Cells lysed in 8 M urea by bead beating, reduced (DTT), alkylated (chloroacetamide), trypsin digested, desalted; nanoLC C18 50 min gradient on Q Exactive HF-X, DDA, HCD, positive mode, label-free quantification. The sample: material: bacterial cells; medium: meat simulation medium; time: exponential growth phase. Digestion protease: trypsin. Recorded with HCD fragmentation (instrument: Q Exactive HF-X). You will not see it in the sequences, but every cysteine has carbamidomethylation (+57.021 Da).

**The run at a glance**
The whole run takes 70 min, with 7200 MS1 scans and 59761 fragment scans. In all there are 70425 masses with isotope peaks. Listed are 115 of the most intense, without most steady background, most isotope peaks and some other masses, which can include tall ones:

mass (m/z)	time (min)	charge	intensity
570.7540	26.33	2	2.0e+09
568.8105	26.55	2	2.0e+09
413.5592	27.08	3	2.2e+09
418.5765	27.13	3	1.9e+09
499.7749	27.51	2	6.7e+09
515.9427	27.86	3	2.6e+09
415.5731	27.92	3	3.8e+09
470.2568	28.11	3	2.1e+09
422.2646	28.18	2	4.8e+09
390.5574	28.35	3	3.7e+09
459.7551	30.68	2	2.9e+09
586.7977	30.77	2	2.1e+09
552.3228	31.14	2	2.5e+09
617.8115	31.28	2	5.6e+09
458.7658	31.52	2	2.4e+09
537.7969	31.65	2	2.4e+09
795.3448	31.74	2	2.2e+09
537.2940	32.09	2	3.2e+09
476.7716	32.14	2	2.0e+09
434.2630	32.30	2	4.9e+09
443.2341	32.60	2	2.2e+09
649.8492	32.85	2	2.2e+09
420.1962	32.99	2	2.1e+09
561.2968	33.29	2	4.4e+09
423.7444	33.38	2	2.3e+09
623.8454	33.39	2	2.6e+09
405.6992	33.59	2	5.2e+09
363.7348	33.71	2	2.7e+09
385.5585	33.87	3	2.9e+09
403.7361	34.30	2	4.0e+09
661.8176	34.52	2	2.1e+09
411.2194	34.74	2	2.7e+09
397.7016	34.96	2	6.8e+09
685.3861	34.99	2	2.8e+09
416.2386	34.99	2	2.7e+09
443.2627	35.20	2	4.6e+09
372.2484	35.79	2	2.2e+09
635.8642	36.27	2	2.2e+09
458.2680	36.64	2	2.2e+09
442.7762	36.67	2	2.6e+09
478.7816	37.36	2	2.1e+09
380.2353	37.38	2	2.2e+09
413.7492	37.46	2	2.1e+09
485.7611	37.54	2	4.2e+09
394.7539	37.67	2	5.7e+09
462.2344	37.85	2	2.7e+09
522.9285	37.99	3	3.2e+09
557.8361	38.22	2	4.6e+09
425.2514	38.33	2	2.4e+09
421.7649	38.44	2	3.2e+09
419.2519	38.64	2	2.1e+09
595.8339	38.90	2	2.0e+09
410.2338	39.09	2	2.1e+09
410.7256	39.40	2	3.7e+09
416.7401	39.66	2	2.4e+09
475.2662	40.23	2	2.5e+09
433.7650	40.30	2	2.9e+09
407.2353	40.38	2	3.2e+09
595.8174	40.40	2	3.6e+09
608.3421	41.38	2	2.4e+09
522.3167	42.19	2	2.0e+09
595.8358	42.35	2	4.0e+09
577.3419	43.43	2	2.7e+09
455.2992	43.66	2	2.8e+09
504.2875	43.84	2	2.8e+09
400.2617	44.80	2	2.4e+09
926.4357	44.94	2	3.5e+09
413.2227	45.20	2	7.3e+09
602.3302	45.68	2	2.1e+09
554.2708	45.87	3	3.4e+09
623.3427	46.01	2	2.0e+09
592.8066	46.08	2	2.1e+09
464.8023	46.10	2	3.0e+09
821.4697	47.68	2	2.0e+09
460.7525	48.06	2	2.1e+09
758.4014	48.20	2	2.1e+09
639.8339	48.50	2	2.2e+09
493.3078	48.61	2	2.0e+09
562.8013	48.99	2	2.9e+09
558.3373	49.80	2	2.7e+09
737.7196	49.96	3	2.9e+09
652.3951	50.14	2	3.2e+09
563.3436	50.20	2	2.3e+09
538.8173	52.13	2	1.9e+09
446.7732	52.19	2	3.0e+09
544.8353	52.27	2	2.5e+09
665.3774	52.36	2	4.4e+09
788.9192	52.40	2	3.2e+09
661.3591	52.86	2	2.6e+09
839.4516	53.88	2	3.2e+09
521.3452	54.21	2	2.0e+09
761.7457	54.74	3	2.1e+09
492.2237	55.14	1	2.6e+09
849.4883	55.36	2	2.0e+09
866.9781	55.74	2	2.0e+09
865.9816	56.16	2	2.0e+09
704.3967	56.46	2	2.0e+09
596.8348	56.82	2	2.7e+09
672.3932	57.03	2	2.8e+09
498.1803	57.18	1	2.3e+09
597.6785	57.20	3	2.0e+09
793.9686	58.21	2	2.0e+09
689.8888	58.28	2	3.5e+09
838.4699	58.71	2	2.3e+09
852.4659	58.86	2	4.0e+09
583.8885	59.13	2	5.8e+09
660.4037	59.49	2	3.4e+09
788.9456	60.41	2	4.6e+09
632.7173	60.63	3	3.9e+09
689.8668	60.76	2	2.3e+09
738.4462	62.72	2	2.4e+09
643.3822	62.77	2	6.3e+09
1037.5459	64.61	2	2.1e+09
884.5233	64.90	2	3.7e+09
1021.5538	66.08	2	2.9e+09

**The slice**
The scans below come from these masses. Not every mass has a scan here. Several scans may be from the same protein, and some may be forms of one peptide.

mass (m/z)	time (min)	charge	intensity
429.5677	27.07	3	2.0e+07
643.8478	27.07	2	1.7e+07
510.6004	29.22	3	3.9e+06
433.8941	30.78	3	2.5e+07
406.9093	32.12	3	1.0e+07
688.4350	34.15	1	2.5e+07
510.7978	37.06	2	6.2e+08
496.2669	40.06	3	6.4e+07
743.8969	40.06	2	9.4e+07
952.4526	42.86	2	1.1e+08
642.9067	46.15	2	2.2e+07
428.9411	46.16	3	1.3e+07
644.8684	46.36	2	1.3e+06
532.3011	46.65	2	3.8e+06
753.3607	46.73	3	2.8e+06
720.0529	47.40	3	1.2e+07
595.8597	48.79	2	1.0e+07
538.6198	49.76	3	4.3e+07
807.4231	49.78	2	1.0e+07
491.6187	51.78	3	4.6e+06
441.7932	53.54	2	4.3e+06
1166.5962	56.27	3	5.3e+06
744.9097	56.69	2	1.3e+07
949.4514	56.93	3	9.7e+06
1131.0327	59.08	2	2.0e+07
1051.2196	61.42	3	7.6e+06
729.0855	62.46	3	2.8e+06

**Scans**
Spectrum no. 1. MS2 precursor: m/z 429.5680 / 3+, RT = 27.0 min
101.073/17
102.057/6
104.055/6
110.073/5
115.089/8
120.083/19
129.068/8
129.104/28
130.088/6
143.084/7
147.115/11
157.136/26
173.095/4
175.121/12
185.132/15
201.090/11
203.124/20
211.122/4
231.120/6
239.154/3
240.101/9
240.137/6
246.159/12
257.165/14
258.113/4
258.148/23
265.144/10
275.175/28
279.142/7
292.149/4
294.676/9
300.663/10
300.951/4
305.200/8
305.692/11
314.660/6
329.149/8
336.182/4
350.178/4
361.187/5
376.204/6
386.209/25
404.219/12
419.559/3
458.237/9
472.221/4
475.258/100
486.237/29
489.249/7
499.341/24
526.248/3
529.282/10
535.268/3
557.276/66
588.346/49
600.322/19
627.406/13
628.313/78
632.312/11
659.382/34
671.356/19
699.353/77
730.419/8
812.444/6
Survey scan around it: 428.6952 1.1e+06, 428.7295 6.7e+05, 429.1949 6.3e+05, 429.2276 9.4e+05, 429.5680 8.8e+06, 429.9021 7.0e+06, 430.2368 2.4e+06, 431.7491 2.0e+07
Peak labels: y1 +K 147.115; y2 +Q 275.175; y3 +E 404.219; y4 +A 475.258; y5 +L 588.346; y5(2+) 294.676; y6 +A 659.382; y7 +A 730.419; b4 486.237; b5 +A 557.276; b5(2+) 279.142; b6 +A 628.313; b6(2+) 314.660; b7 +A 699.353; b7(2+) 350.178; b8 +L 812.444; y1-H2O 129.104; y1-NH3 130.088; y2-H2O 257.165; y2-NH3 258.148; y3-H2O 386.209; b2-NH3 211.122; a5 529.282; a6 600.322; a7 671.356; internal-AA-CO 115.089; internal-AA 143.084; internal-AL-CO 157.136; internal-EA-CO 173.095; internal-AL 185.132; internal-EA 201.090; internal-EQ-H2O 240.101; internal-EQ 258.113; internal-AEQ 329.149; imm Q 101.073; imm E 102.057
Plausible peptides:
1) AREEAAALAEQK - confident

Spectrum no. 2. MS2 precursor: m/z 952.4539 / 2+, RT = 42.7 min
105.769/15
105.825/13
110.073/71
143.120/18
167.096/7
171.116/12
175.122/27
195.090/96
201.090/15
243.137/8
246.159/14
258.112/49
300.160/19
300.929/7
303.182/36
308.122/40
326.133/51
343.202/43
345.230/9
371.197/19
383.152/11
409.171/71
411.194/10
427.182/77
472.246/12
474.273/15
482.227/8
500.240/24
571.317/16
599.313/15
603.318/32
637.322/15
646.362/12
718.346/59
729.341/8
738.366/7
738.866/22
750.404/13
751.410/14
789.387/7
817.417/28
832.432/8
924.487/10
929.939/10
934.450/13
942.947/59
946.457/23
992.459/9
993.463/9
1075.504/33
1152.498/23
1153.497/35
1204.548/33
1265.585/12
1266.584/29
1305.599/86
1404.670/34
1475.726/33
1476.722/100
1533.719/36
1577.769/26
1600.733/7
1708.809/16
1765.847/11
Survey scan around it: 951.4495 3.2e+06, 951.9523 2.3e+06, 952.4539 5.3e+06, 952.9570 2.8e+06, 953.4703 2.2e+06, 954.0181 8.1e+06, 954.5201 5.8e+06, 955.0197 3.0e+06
Peak labels: y1 +R 175.122; y2 +A 246.159; y3 +V 345.230; y4 +E 474.273; y5 +E 603.318; y6 +N[Deamidated] 718.346; y7 +V 817.417; y8 +E 946.457; y9 +E 1075.504; y10 +E 1204.548; y11 +T 1305.599; y12 +V 1404.670; y13 +E 1533.719; b2 +AE 201.090; b3 +G 258.112; b4 +I 371.197; b5 +E 500.240; b6 +V 599.313; b5-H2O 482.227; a4 343.202; a5 472.246; a6 571.317; internal-EGI 300.160
Plausible peptides:
1) AEGIEVTEEEVN[Deamidated]EEVAR - confident

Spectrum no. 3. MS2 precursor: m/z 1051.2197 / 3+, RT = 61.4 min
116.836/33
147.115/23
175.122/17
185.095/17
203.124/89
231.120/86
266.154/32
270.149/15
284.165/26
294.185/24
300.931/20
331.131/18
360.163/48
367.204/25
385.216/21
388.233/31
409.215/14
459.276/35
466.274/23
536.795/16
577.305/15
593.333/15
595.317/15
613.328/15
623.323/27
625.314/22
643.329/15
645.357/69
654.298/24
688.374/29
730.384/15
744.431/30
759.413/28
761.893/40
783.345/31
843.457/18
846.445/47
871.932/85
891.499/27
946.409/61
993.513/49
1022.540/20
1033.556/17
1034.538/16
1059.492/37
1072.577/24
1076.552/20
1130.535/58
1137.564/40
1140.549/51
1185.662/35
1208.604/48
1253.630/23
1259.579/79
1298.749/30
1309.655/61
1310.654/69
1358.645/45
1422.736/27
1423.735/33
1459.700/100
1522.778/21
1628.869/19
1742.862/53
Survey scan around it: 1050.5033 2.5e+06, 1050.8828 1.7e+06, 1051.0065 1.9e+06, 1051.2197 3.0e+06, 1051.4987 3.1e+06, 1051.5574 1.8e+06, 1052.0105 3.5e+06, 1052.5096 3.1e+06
Peak labels: y1 +K 147.115; y6 688.374; y7 +A 759.413; y8 +S 846.445; y9 +F 993.513; y10 +M[Oxidation] 1140.549; y11 +I 1253.630; y14 +PTA 1522.778; y14(2+) 761.893; b6 730.384; b7 +L 843.457; b9 +TQ 1072.577; b9(2+) 536.795; b10 +L 1185.662; b10(2+) 593.333; b11 +I 1298.749; b14 +TND 1628.869; y10-CH4SO 1076.552; internal-PTA 270.149; internal-TND 331.131
Plausible peptides:
1) FIHFGQLTQLITNDPTAIM[Oxidation]FSAGNEQLK at M+1 - probable

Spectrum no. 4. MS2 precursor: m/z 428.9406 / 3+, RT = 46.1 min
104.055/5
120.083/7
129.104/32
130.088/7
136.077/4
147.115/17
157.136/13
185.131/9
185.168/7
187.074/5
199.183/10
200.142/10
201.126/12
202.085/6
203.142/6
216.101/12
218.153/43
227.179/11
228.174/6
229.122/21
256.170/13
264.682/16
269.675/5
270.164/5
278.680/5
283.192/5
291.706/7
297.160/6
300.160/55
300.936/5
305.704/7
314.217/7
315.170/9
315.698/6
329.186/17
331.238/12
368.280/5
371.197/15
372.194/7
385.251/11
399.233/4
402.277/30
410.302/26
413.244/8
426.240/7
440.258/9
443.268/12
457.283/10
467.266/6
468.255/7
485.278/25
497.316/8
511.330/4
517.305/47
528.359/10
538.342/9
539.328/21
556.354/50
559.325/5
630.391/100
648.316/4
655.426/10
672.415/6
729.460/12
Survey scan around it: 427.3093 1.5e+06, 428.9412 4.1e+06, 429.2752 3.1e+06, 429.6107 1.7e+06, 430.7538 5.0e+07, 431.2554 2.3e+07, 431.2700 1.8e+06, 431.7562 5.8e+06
Peak labels: y1 +K 147.115; y2 +A 218.153; y3 +I 331.238; y4 +A 402.277; y5 +D 517.305; y6 +L 630.391; y6(2+) 315.698; y7 +V 729.460; b2 +VK 228.174; b4 +TN 443.268; b5 +L 556.354; b5(2+) 278.680; b6 +V 655.426; y1-H2O 129.104; y1-NH3 130.088; y2-H2O 200.142; y2-NH3 201.126; y4-NH3 385.251; b4-NH3 426.240; b5-H2O 538.342; b5-NH3 539.328; b5-H2O(2+) 269.675; b5-NH3(2+) 270.164; a5 528.359; internal-AI-CO 157.136; internal-AI 185.131; internal-DA 187.074; internal-TN 216.101; internal-LD 229.122; internal-AIA 256.170; internal-LDA 300.160; internal-TNL 329.186; internal-DAIA 371.197; internal-LDAI 413.244; internal-KTNL 457.283
Plausible peptides:
1) VKTNLVLDAIAK - confident

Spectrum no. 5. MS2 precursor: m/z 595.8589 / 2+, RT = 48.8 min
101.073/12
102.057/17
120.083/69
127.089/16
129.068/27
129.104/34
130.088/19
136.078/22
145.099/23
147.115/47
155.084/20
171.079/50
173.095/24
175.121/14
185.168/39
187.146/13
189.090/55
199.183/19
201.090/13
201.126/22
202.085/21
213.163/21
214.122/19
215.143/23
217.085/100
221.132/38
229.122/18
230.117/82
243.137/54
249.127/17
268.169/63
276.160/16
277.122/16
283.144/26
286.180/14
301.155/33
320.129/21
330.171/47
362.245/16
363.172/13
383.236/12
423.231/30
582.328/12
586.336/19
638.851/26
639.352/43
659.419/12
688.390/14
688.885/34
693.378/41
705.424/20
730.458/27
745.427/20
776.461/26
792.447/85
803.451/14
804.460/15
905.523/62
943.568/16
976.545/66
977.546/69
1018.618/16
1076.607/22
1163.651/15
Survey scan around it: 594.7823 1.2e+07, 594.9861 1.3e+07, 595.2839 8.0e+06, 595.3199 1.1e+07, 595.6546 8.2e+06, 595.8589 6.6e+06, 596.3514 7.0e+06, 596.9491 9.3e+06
Peak labels: y1 +R 175.121; y5 693.378; y6 +V 792.447; y8 +LI 1018.618; b2 +AT 173.095; b3 +L 286.180; b2-H2O 155.084; b3-H2O 268.169; a2 145.099; imm Q 101.073; imm Y 136.078
Plausible peptides:
1) ATLIVNQLYR - confident

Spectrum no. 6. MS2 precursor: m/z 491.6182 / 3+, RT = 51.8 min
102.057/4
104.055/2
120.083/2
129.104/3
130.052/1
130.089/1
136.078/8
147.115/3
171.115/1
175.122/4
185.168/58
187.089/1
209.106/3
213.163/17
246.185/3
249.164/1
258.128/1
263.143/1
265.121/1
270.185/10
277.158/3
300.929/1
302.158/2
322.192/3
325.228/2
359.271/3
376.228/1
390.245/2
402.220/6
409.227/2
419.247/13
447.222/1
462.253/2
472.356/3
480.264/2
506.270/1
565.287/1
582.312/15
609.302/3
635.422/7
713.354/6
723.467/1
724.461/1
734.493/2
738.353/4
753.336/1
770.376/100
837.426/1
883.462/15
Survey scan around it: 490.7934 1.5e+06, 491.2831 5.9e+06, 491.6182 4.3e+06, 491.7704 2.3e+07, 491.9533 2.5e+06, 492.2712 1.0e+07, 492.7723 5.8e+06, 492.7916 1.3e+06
Peak labels: y1 +K 147.115; y2 +V 246.185; y3 +L 359.271; y4 +L 472.356; y5 +Y 635.422; y6 +V 734.493; b2 +AH 209.106; b3 +L 322.192; b4 +S 409.227; b5 +A 480.264; b7 +EE 738.353; b8 +V 837.426; y1-H2O 129.104; y1-NH3 130.089; b5-H2O 462.253; imm E 102.057; imm Y 136.078
Plausible peptides:
1) AHLSAEEVYLLVK at M+1 - confident

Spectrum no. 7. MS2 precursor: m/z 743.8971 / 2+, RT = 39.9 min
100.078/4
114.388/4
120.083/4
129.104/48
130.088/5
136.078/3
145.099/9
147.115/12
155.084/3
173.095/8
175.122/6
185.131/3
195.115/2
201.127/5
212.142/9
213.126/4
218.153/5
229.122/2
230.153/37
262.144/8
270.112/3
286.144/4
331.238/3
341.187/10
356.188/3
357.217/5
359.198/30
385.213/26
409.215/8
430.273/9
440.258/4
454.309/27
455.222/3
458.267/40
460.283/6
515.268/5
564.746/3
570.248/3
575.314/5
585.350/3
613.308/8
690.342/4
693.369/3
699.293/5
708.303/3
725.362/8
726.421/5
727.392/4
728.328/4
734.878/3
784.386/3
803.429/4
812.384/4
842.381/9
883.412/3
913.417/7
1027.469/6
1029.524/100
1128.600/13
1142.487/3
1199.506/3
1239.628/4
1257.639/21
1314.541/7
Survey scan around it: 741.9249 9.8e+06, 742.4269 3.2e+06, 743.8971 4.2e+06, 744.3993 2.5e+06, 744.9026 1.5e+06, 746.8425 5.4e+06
Peak labels: y1 +K 147.115; y2 +A 218.153; y3 +L 331.238; y4 +E 460.283; y5 +D 575.314; y6 +D 690.342; y7 +L 803.429; y9 +PE 1029.524; y9(2+) 515.268; y10 +V 1128.600; y11 +E 1257.639; y12(2+) +K 693.369; b2 +TK 230.153; b3 +E 359.198; b4 +V 458.267; y1-H2O 129.104; y1-NH3 130.088; y2-NH3 201.127; y11-H2O 1239.628; b2-H2O 212.142; b2-NH3 213.126; b3-H2O 341.187; b4-H2O 440.258; a4 430.273; internal-LA 185.131; internal-EV 229.122; internal-KEV 357.217; internal-EVPE 455.222; internal-PELDD 570.248; internal-PELDDE 699.293
Plausible peptides:
1) TKEVPELDDELAK - confident

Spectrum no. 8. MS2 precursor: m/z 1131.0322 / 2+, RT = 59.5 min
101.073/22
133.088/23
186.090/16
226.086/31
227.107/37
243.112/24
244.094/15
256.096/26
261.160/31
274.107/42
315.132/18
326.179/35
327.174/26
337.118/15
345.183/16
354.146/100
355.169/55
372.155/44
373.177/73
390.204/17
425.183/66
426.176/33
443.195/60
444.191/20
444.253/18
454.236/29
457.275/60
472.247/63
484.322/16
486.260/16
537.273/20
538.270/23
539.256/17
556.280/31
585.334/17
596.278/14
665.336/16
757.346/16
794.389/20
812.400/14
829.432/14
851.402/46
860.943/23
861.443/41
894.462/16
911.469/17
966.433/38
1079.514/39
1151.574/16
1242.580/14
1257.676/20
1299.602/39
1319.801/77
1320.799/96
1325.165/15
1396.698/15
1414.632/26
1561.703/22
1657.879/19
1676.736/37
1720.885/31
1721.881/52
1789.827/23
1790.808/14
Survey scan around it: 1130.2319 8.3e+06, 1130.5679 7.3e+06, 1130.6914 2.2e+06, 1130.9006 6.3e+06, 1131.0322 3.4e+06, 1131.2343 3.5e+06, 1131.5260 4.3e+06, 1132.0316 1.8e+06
Peak labels: y3 +GGK 261.160; y4 +E 390.204; y5 +F 537.273; y6 +Q 665.336; y8 +GE 851.402; y9 +D 966.433; y10 +L 1079.514; y11 +Y 1242.580; y12 +G 1299.602; y13 +D 1414.632; y14 +F 1561.703; y15 +D 1676.736; y16 +I 1789.827; b3 +GDT 274.107; b4 +V 373.177; b5 +V 472.247; b6 +I 585.334; b3-H2O 256.096; b4-H2O 355.169; b5-H2O 454.236; a4 345.183; a5 444.253; internal-GEQ 315.132; imm Q 101.073
Plausible peptides:
1) GDTVVIDFDGYLDGEQFEGGK - confident
Looks chimeric with: ENQALGQAVENAEVDVPEVMIEQETEM[Oxidation]LKK (3+), giving b2 244.094; b3 372.155; b4 443.195; b5 556.280; b8 812.400; b9 911.469; y9 1151.574; y14 1720.885

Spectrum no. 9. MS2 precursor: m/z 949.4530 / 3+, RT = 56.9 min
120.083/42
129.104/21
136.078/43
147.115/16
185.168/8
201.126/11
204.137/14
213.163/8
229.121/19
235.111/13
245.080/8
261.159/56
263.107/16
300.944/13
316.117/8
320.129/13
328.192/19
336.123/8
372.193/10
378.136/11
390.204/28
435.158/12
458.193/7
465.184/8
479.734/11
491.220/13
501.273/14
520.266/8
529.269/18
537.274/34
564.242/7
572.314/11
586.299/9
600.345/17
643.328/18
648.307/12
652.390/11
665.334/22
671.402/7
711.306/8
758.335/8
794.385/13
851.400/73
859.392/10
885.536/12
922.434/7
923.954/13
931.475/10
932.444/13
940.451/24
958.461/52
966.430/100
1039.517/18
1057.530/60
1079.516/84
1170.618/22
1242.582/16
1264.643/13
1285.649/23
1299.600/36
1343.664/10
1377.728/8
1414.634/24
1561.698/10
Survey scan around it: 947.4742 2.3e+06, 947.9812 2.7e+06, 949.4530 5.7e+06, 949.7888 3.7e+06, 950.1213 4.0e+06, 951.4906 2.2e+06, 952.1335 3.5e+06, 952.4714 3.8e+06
Against scan 8, the neutral mass is about 585.29 Da heavier. Recurring here: that scan's y6, y8, y9, y10, y11, y12, y13 and y14. Shifted by that mass: scan 8's b3 to 859.392 (b9 here), b4 to 958.461 (b10 here), b5 to 1057.530 (b11 here), b6 to 1170.618 (b12 here).
Peak labels: y1 +K 147.115; y2 +G 204.137; y3 +G 261.159; y4 +E 390.204; y5 +F 537.274; y6 +Q 665.334; y7 +E 794.385; y8 +G 851.400; y9 +D 966.430; y10 +L 1079.516; y11 +Y 1242.582; y12 +G 1299.600; y13 +D 1414.634; y14 +F 1561.698; b2 +ED 245.080; b3 +A 316.117; b5 +AA 458.193; b8 +KGD 758.335; b9 +T 859.392; b10 +V 958.461; b10(2+) 479.734; b11 +V 1057.530; b11(2+) 529.269; b12 +I 1170.618; b13 +D 1285.649; b13(2+) 643.328; y1-H2O 129.104; y4-H2O 372.193; y6-NH3 648.307; b10-H2O 940.451; b11-H2O 1039.517; b11-H2O(2+) 520.266; b18-NH3(2+) 932.444; internal-VI-CO 185.168; internal-TV 201.126; internal-VI 213.163; internal-ID 229.121; internal-DF-CO 235.111; internal-DF 263.107; internal-FDG 320.129; internal-VID 328.192; internal-DGY 336.123; internal-DFD 378.136; internal-DFDG 435.158; internal-IDFD 491.220; imm F 120.083; imm Y 136.078
Plausible peptides:
1) EDAAAKGDTVVIDFDGYLDGEQFEGGK - confident

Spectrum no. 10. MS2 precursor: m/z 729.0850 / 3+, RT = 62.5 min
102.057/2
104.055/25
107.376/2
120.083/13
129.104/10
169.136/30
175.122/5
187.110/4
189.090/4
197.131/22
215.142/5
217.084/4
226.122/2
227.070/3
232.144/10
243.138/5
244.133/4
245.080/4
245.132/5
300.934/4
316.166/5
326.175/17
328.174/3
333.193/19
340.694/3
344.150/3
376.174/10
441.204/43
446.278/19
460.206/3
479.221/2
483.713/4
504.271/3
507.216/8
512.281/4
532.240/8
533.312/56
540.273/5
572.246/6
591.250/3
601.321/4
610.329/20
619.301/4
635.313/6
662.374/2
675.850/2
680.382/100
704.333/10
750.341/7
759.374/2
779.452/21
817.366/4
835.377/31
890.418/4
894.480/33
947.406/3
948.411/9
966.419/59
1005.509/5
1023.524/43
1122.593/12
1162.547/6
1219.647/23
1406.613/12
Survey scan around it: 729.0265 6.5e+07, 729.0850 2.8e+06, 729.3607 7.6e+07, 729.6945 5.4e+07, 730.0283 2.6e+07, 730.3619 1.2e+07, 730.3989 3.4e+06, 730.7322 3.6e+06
Peak labels: -
Plausible peptides: unassigned

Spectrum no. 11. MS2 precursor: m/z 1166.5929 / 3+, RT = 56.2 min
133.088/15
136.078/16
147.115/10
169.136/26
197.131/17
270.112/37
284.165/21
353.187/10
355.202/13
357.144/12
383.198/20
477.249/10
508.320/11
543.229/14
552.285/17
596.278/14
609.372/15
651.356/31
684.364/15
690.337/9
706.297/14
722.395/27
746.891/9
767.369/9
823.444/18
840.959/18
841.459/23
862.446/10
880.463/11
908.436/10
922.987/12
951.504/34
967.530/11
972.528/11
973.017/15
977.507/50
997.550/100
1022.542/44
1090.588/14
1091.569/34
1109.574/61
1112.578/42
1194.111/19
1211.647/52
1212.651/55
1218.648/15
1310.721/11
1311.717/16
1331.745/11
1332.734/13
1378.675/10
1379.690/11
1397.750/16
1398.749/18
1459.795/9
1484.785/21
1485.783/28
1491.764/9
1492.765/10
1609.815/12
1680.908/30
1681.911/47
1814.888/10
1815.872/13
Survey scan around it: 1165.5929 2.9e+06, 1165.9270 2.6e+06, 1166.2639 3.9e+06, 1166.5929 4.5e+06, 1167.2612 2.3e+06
Peak labels: -
Plausible peptides: none found

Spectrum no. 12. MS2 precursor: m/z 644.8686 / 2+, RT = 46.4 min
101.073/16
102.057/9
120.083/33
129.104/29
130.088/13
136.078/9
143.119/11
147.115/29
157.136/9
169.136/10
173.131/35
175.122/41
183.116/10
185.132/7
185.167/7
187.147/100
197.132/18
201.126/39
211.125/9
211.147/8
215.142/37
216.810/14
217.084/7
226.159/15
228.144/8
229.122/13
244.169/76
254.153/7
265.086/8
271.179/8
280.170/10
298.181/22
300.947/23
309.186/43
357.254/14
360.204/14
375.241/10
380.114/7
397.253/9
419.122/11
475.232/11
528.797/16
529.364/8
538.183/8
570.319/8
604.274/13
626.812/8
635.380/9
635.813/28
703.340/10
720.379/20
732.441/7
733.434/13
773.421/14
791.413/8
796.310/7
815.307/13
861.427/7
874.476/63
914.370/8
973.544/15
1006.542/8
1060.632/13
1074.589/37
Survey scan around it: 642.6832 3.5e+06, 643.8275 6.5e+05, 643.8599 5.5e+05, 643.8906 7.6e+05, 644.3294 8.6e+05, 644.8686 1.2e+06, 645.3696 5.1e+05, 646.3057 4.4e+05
Peak labels: y1 +R 175.122; y6 773.421; y7 +T 874.476; y8 +V 973.544; y9 +T 1074.589; b2 +LT 215.142; y2-NH3 271.179; y9-H2O(2+) 528.797; b2-H2O 197.132; b3-H2O 298.181; b4-H2O 397.253; a2 187.147; imm Q 101.073; imm E 102.057
Plausible peptides:
1) LTTVTEDLQIR - confident

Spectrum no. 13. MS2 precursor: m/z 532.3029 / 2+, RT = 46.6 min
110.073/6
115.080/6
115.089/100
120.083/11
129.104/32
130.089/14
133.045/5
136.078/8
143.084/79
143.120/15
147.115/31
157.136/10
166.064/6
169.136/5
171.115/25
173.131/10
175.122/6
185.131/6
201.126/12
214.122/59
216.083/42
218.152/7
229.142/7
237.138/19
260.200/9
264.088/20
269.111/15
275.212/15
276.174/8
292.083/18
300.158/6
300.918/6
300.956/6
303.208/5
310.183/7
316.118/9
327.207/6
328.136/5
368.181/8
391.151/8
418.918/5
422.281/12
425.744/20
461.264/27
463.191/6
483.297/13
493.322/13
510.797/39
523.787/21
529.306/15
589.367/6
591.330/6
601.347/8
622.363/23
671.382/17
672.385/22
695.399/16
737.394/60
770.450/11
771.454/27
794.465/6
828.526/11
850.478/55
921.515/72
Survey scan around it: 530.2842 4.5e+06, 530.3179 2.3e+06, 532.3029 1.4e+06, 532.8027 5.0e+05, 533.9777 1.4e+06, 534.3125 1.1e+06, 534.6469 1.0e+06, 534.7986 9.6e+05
Peak labels: y1 +K 147.115; y2 +K 275.212; y3 +F 422.281; y4 +A 493.322; y5 +E 622.363; y6 +D 737.394; y7 +L 850.478; y7(2+) 425.744; y8 +A 921.515; y8(2+) 461.264; b1 +[Carbamyl]-V 143.084; b2 +A 214.122; b3 +L 327.207; y1-H2O 129.104; y1-NH3 130.089; a1 115.089; prec-NH3(2+) 523.787; internal-AL-CO 157.136; internal-AL 185.131; internal-FK 276.174; internal-ALD 300.158; internal-DEA 316.118; internal-DEAF 463.191; imm F 120.083
Plausible peptides:
1) [Carbamyl]-VALDEAFKK - probable

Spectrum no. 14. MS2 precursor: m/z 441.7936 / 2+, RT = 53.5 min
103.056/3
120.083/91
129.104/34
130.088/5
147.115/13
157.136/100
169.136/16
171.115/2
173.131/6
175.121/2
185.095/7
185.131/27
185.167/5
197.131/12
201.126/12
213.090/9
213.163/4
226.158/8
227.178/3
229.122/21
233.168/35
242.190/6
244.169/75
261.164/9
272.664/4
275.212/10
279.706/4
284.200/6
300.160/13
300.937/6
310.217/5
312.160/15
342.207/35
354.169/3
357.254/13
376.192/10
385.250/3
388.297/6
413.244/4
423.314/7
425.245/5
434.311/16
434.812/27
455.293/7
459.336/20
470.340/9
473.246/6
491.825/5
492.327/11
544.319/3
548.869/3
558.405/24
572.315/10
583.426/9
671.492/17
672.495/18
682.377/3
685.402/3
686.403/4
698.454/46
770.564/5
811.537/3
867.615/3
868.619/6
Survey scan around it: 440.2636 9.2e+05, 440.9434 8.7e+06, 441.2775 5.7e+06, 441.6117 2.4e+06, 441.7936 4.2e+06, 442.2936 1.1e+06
Peak labels: y1 +K 147.115; y2 +P 244.169; y3 +L 357.254; y4 +L 470.340; y5 +I 583.426; y6 +D 698.454; y7 +L 811.537; b2 +AL 185.131; b3 +D 300.160; b4 +I 413.244; y1-H2O 129.104; y1-NH3 130.088; y2-H2O 226.158; a2 157.136; a4 385.250; internal-LDI 342.207; internal-LDIL 455.293
Plausible peptides:
1) ALDILLPK - confident

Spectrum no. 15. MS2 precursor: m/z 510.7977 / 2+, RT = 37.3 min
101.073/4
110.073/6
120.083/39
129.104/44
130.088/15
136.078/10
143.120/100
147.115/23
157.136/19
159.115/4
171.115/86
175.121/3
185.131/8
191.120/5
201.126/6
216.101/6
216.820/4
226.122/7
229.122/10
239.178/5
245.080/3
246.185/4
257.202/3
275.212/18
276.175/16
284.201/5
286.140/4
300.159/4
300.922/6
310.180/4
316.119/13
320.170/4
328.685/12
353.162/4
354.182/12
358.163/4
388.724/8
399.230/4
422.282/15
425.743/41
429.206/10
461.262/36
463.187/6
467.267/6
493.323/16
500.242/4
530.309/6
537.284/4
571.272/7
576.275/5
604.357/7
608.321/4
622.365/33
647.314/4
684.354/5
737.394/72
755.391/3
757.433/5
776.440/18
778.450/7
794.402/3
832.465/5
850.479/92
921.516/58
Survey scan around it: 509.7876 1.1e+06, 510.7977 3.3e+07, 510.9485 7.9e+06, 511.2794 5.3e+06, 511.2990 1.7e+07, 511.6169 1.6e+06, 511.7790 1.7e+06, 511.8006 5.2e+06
Against scan 13, the neutral mass is about 43.01 Da lighter. The peaks in common include scan 13's y3, y4, y5, y6, y7, y7(2+), y8 and y8(2+). Moved by the same mass: scan 13's b2 to 171.115, b3 to 284.201.
Peak labels: y1 +K 147.115; y2 +K 275.212; y3 +F 422.282; y4 +A 493.323; y5 +E 622.365; y6 +D 737.394; y7 +L 850.479; y7(2+) 425.743; y8 +A 921.516; y8(2+) 461.262; b2 +VA 171.115; b3 +L 284.201; b4 +D 399.230; y1-H2O 129.104; y1-NH3 130.088; y2-H2O 257.202; y5-H2O 604.357; y7-H2O 832.465; a2 143.120; internal-AL-CO 157.136; internal-AL 185.131; internal-LD-CO 201.126; internal-LD 229.122; internal-DE 245.080; internal-FK 276.175; internal-ALD 300.159; internal-DEA 316.119; internal-LDE 358.163; internal-ALDE 429.206; internal-DEAF 463.187; imm F 120.083
Plausible peptides:
1) VALDEAFKK - confident
Looks chimeric with: FASHQLAPQQIYK (3+), giving y2 310.180; b5 571.272; b6 684.354; b7 755.391; y6 776.440

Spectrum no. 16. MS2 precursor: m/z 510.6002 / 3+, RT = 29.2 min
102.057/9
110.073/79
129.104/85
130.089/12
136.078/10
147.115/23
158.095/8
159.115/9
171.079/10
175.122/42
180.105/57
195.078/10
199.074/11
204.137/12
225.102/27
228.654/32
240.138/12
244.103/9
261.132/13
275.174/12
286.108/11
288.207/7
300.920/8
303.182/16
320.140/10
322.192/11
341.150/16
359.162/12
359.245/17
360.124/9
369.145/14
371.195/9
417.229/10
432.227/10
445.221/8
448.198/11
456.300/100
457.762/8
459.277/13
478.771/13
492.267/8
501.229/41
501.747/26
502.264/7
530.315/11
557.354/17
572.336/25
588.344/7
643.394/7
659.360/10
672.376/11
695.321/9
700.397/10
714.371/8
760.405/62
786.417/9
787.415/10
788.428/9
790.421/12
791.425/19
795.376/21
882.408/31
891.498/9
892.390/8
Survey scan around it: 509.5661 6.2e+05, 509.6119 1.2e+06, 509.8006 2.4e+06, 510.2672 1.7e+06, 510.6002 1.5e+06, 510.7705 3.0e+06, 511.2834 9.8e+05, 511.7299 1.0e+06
Peak labels: -
Plausible peptides: unknown

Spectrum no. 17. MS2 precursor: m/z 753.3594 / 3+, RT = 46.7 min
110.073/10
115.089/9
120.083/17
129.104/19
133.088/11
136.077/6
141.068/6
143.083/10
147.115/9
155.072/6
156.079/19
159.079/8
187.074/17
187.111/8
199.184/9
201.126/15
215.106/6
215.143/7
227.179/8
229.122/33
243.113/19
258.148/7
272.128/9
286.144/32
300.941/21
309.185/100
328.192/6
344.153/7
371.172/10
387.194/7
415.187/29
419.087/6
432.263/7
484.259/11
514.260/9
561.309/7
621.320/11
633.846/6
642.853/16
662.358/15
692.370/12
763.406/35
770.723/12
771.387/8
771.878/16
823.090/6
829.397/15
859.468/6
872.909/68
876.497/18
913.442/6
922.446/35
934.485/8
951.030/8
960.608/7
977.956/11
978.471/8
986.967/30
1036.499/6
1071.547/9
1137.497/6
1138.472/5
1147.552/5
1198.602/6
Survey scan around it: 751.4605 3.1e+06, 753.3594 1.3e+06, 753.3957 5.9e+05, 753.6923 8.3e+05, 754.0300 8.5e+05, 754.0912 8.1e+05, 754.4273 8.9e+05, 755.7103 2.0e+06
Peak labels: y1 +H 156.079; y2 +S 243.113; y3 +Q 371.172; y4 +L 484.259; y5 +H 621.320; y8 +ELA 934.485; y9 +H 1071.547; y13(2+) 771.878; y14(2+) +D 829.397; y15(2+) +S 872.909; y16(2+) +V 922.446; y17(2+) +E 986.967; y18(2+) +V 1036.499; b2 +AD 187.074; b3 +V 286.144; b4 +E 415.187; b5 +V 514.260; y16-H2O(2+) 913.442; y17-H2O(2+) 977.956; a2 159.079; a3 258.148; a4 387.194; internal-VS 187.111; internal-VE-CO 201.126; internal-DV 215.106; internal-VE 229.122; internal-VEV 328.192; internal-DVE 344.153; imm H 110.073
Plausible peptides:
1) ADVEVSDEDVQHELAHLQSH - confident

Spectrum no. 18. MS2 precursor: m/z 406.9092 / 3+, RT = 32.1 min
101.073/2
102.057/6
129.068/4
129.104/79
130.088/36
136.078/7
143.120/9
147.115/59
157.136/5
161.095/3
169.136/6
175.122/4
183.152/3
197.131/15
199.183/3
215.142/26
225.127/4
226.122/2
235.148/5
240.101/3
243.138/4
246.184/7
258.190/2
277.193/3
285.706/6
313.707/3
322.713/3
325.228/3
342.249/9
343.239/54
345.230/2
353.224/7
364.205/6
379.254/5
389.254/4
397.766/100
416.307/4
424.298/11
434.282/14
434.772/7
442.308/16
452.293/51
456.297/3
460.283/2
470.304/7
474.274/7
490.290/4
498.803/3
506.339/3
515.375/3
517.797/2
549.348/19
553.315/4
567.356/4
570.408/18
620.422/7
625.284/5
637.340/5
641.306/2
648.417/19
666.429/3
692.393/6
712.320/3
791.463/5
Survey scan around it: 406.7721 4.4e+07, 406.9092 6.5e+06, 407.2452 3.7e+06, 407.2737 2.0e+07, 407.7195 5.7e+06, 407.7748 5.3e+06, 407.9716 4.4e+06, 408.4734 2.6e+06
Peak labels: y1 +K 147.115; y6 692.393; y7 +V 791.463; y8(2+) +K 460.283; y9(2+) +D 517.797; y10(2+) +A 553.315; y1-H2O 129.104; y1-NH3 130.088; y3-H2O 343.239; a2 157.136; imm E 102.057
Plausible peptides:
1) LADKVTETTLK - confident
Looks chimeric with: ELKVPVK (2+), giving b2 243.138; y2 246.184; y4 442.308; b4 470.304; b5 567.356; y5 570.408; b6 666.429

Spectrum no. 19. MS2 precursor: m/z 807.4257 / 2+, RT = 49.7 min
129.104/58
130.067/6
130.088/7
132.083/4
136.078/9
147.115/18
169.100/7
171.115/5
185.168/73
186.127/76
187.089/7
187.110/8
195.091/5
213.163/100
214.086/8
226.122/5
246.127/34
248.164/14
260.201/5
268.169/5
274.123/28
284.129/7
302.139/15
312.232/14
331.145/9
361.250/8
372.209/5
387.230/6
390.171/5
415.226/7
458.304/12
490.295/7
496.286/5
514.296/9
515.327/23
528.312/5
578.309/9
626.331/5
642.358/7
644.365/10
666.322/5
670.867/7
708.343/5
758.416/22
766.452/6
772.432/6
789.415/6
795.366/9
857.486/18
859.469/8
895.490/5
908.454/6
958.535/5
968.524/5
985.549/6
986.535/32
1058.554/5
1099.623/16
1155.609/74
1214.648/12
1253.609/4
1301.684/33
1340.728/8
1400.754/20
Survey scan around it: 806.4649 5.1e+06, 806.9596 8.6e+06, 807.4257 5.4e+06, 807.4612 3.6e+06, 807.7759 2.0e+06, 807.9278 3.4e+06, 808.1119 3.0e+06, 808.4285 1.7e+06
Peak labels: y1 +K 147.115; y2 +T 248.164; y3 +L 361.250; y4 +E 490.295; y6 +YL 766.452; y7 +E 895.490; y8 +Y 1058.554; y9 +P 1155.609; y9(2+) 578.309; y10(2+) +K 642.358; y11 +G 1340.728; y11(2+) 670.867; b2 +SW 274.123; b3 +G 331.145; b10 1253.609; y1-H2O 129.104; y1-NH3 130.088; a2 246.127; internal-WGK 372.209; internal-PYE 390.171; internal-PYEYL 666.322; internal-PYEYLE 795.366; imm Y 136.078
Plausible peptides:
1) SWGKPYEYLELTK - confident
Looks chimeric with: LVVSDIQVNEGPTLK (2+), giving b2 213.163; y2 260.201; b3 312.232; y4 458.304; b5 514.296; y5 515.327; y7 758.416; y8 857.486; y9 985.549

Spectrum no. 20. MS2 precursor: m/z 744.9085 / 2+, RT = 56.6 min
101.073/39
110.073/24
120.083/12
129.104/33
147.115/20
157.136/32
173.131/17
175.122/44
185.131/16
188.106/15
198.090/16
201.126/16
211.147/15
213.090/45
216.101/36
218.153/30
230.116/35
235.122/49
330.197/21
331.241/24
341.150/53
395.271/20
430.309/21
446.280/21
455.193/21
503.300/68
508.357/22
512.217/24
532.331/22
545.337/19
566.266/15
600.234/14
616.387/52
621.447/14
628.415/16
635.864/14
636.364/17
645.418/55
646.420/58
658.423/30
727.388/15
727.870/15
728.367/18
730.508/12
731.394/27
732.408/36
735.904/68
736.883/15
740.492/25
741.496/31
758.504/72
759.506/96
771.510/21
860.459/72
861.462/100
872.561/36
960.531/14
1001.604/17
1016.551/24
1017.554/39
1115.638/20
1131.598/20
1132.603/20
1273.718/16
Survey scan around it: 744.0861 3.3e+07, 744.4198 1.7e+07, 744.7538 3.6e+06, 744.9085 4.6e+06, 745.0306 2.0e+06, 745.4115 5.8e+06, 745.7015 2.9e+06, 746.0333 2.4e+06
Peak labels: y1 +K 147.115; y2 +A 218.153; y3 +L 331.241; y4 +V 430.309; y5 +D 545.337; y6 +L 658.423; y7 +I 771.510; y8 +T 872.561; y9 +E 1001.604; y10 +N 1115.638; y12 +SA 1273.718; b2 +QS 216.101; y1-H2O 129.104; y2-NH3 201.126; b2-H2O 198.090; b6-NH3 600.234; a1 101.073; a2 188.106; prec-H2O(2+) 735.904
Plausible peptides:
1) QSSANETILDVLAK - confident
Looks chimeric with: HPIIALLPDQNGVEDLGGTLR (3+), giving y1 175.122; b2 235.122; y4 446.280; y5 503.300; b5 532.331; y6 616.387; b6 645.418; b7 758.504; y8 860.459; y10 1016.551

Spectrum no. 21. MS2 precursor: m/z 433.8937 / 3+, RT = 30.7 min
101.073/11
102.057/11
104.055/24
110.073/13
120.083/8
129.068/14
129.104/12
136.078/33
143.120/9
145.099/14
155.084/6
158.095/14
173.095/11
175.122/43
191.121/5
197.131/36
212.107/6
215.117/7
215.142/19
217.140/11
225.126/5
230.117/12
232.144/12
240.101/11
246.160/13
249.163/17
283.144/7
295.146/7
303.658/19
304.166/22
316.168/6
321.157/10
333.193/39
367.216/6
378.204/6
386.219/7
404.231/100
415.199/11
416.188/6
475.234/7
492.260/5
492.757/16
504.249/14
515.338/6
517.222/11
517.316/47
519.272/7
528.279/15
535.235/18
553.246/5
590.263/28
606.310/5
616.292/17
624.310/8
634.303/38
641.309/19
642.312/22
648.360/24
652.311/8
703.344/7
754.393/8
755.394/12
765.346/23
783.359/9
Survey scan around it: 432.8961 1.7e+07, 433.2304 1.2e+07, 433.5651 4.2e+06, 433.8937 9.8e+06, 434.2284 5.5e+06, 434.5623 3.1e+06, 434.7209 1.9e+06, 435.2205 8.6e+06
Peak labels: y1 +R 175.122; y2 +G 232.144; y3 +T 333.193; y4 +A 404.231; y5 +I 517.316; y6 +M 648.360; b5 553.246; b6 +V 652.311; b7 +M 783.359; y1-NH3 158.095; y2-NH3 215.117; y4-H2O 386.219; y6-NH3(2+) 316.168; b2-H2O 240.101; b5-H2O 535.235; b6-H2O 634.303; b7-H2O 765.346; b9-H2O(2+) 475.234; a1 102.057; a2 230.117; internal-AT-CO 145.099; internal-AT-H2O 155.084; internal-AT 173.095; imm Q 101.073; imm M 104.055; imm H 110.073
Plausible peptides:
1) EQGHTVMIATGR - confident

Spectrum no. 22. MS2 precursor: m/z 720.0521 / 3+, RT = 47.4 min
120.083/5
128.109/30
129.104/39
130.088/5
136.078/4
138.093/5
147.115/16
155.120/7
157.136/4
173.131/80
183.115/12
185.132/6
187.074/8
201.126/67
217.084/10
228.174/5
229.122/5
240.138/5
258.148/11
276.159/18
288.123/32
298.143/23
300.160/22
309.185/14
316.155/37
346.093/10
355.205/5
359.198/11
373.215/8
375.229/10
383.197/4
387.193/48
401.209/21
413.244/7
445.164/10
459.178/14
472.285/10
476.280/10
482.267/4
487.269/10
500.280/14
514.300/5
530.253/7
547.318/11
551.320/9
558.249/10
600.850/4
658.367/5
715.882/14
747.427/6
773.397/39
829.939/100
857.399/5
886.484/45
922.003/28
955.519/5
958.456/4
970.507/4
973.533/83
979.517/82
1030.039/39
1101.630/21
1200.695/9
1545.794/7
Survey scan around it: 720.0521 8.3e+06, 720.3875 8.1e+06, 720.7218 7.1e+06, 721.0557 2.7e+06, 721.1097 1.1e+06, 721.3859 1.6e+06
Peak labels: y1 +K 147.115; y2 +E 276.159; y3 +V 375.229; y4 +T 476.280; y5 +A 547.318; y7 +SI 747.427; y9 +PE 973.533; y9(2+) 487.269; y10 +K 1101.630; y10(2+) 551.320; y11 +V 1200.695; y11(2+) 600.850; y12(2+) +D 658.367; y13(2+) +D 715.882; y14 +D 1545.794; y14(2+) 773.397; y15(2+) +L 829.939; y16(2+) +I 886.484; y17(2+) +A 922.003; y18(2+) +D 979.517; y19(2+) +T 1030.039; b2 +VT 201.126; b3 +D 316.155; b4 +A 387.193; b5 +I 500.280; b9 958.456; y1-H2O 129.104; y1-NH3 130.088; y2-H2O 258.148; y9-H2O 955.519; y18-H2O(2+) 970.507; b2-H2O 183.115; b3-H2O 298.143; b5-H2O 482.267; a2 173.131; a4 359.198; a5 472.285; internal-AI-CO 157.136; internal-AI 185.132; internal-DA 187.074; internal-TD 217.084; internal-VK 228.174; internal-LD 229.122; internal-TDA 288.123; internal-DAI 300.160; internal-DDD 346.093; internal-KPE 355.205; internal-SIAT 373.215; internal-TDAI 401.209; internal-DAIL 413.244; internal-DDDV 445.164; internal-LDDD 459.178
Plausible peptides:
1) VTDAILDDDVKPESIATVEK - confident

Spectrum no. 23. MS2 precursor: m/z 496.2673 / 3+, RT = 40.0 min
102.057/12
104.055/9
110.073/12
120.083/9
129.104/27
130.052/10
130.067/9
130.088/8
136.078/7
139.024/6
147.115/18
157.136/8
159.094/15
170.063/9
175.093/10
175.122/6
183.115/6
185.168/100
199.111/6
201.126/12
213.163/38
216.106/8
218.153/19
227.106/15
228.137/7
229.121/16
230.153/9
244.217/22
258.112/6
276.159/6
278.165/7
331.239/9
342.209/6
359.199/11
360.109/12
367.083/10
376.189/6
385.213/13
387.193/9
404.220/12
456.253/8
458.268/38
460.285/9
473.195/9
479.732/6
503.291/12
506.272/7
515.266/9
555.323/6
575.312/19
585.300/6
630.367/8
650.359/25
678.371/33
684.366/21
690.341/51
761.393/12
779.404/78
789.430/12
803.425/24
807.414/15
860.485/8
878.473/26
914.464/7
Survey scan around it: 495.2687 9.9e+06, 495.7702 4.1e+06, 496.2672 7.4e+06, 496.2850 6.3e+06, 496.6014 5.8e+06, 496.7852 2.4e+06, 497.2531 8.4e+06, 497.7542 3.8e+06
Same neutral mass as scan 7, in a different charge state and at about the same time. Recurring here: scan 7's y1, y2, y3, y4, y5, y6, y7 and y9(2+).
Peak labels: y1 +K 147.115; y2 +A 218.153; y3 +L 331.239; y4 +E 460.285; y5 +D 575.312; y6 +D 690.341; y7 +L 803.425; y9(2+) +PE 515.266; b2 +TK 230.153; b3 +E 359.199; b4 +V 458.268; b5 +P 555.323; b5(2+) 278.165; b6 +E 684.366; y1-H2O 129.104; y1-NH3 130.088; y2-NH3 201.126; y8-H2O 914.464; internal-DDE 360.109; internal-ELDD 473.195; imm E 102.057
Plausible peptides:
1) TKEVPELDDELAK - confident
Looks chimeric with: IVEFVQEK (2+), giving b2 213.163; y2 276.159; b3 342.209; y3 404.220; y4 503.291; y5 650.359; y6 779.404; y7 878.473

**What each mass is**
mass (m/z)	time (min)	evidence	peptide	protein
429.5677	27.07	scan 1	AREEAAALAEQK	MapZ extracellular domain-containing protein (A0A2X0QWI5)
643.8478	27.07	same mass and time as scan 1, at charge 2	AREEAAALAEQK	MapZ extracellular domain-containing protein (A0A2X0QWI5)
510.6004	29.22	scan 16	not assigned	-
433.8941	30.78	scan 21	EQGHTVMIATGR	ribZC
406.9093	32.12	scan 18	LADKVTETTLK	Uncharacterized protein (A0A2X0QBR7)
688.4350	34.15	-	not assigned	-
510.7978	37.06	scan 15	VALDEAFKK	tig
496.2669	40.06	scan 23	TKEVPELDDELAK	tig
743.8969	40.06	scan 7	TKEVPELDDELAK	tig
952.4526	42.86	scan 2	AEGIEVTEEEVN[Deamidated]EEVAR	tig
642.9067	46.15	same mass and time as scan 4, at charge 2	VKTNLVLDAIAK	tig
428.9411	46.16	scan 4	VKTNLVLDAIAK	tig
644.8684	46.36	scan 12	LTTVTEDLQIR	tig
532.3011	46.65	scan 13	[Carbamyl]-VALDEAFKK	tig
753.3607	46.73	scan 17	ADVEVSDEDVQHELAHLQSH	tig
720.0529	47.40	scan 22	VTDAILDDDVKPESIATVEK	MapZ extracellular domain-containing protein (A0A2X0QWI5)
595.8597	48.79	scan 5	ATLIVNQLYR	Uncharacterized protein (A0A2X0QBR7)
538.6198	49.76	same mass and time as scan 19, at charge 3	SWGKPYEYLELTK	ribZC
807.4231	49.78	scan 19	SWGKPYEYLELTK	ribZC
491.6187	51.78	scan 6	AHLSAEEVYLLVK at M+1	fur
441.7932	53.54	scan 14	ALDILLPK	tig
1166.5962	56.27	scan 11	not assigned	-
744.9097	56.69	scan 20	QSSANETILDVLAK	MapZ extracellular domain-containing protein (A0A2X0QWI5)
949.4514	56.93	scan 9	EDAAAKGDTVVIDFDGYLDGEQFEGGK	tig
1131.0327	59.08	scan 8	GDTVVIDFDGYLDGEQFEGGK	tig
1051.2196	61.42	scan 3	FIHFGQLTQLITNDPTAIM[Oxidation]FSAGNEQLK at M+1	ribZC
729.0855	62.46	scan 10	not assigned	-

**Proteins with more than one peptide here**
- Scans 1, 20 and 22: 3 peptides of MapZ extracellular domain-containing protein (BTBSAS_10020, A0A2X0QWI5). These scans cover residues 148-167, 192-205 and 278-289 of its 380 residues.
- Scans 2, 4, 7, 8, 9, 12, 13, 14, 15, 17 and 23: 9 peptides of Trigger factor (tig, A0A1D2L5E3). These scans cover residues 26-34, 67-74, 129-148, 156-182, 243-255, 356-384 and 403-413 of its 426 residues.
- Scans 3, 19 and 21: 3 peptides of 5-amino-6-ribitylamino-2,4(1H, 3H)-pyrimidinedione 5'-phosphate phosphatase (Promiscuous) (ribZC, A0A1D2KYN2). These scans cover residues 34-45, 134-161 and 179-191 of its 276 residues.
- Scans 5 and 18: 2 peptides of Uncharacterized protein (BTBSAS_10152, A0A2X0QBR7). These scans cover residues 48-57 and 61-71 of its 229 residues.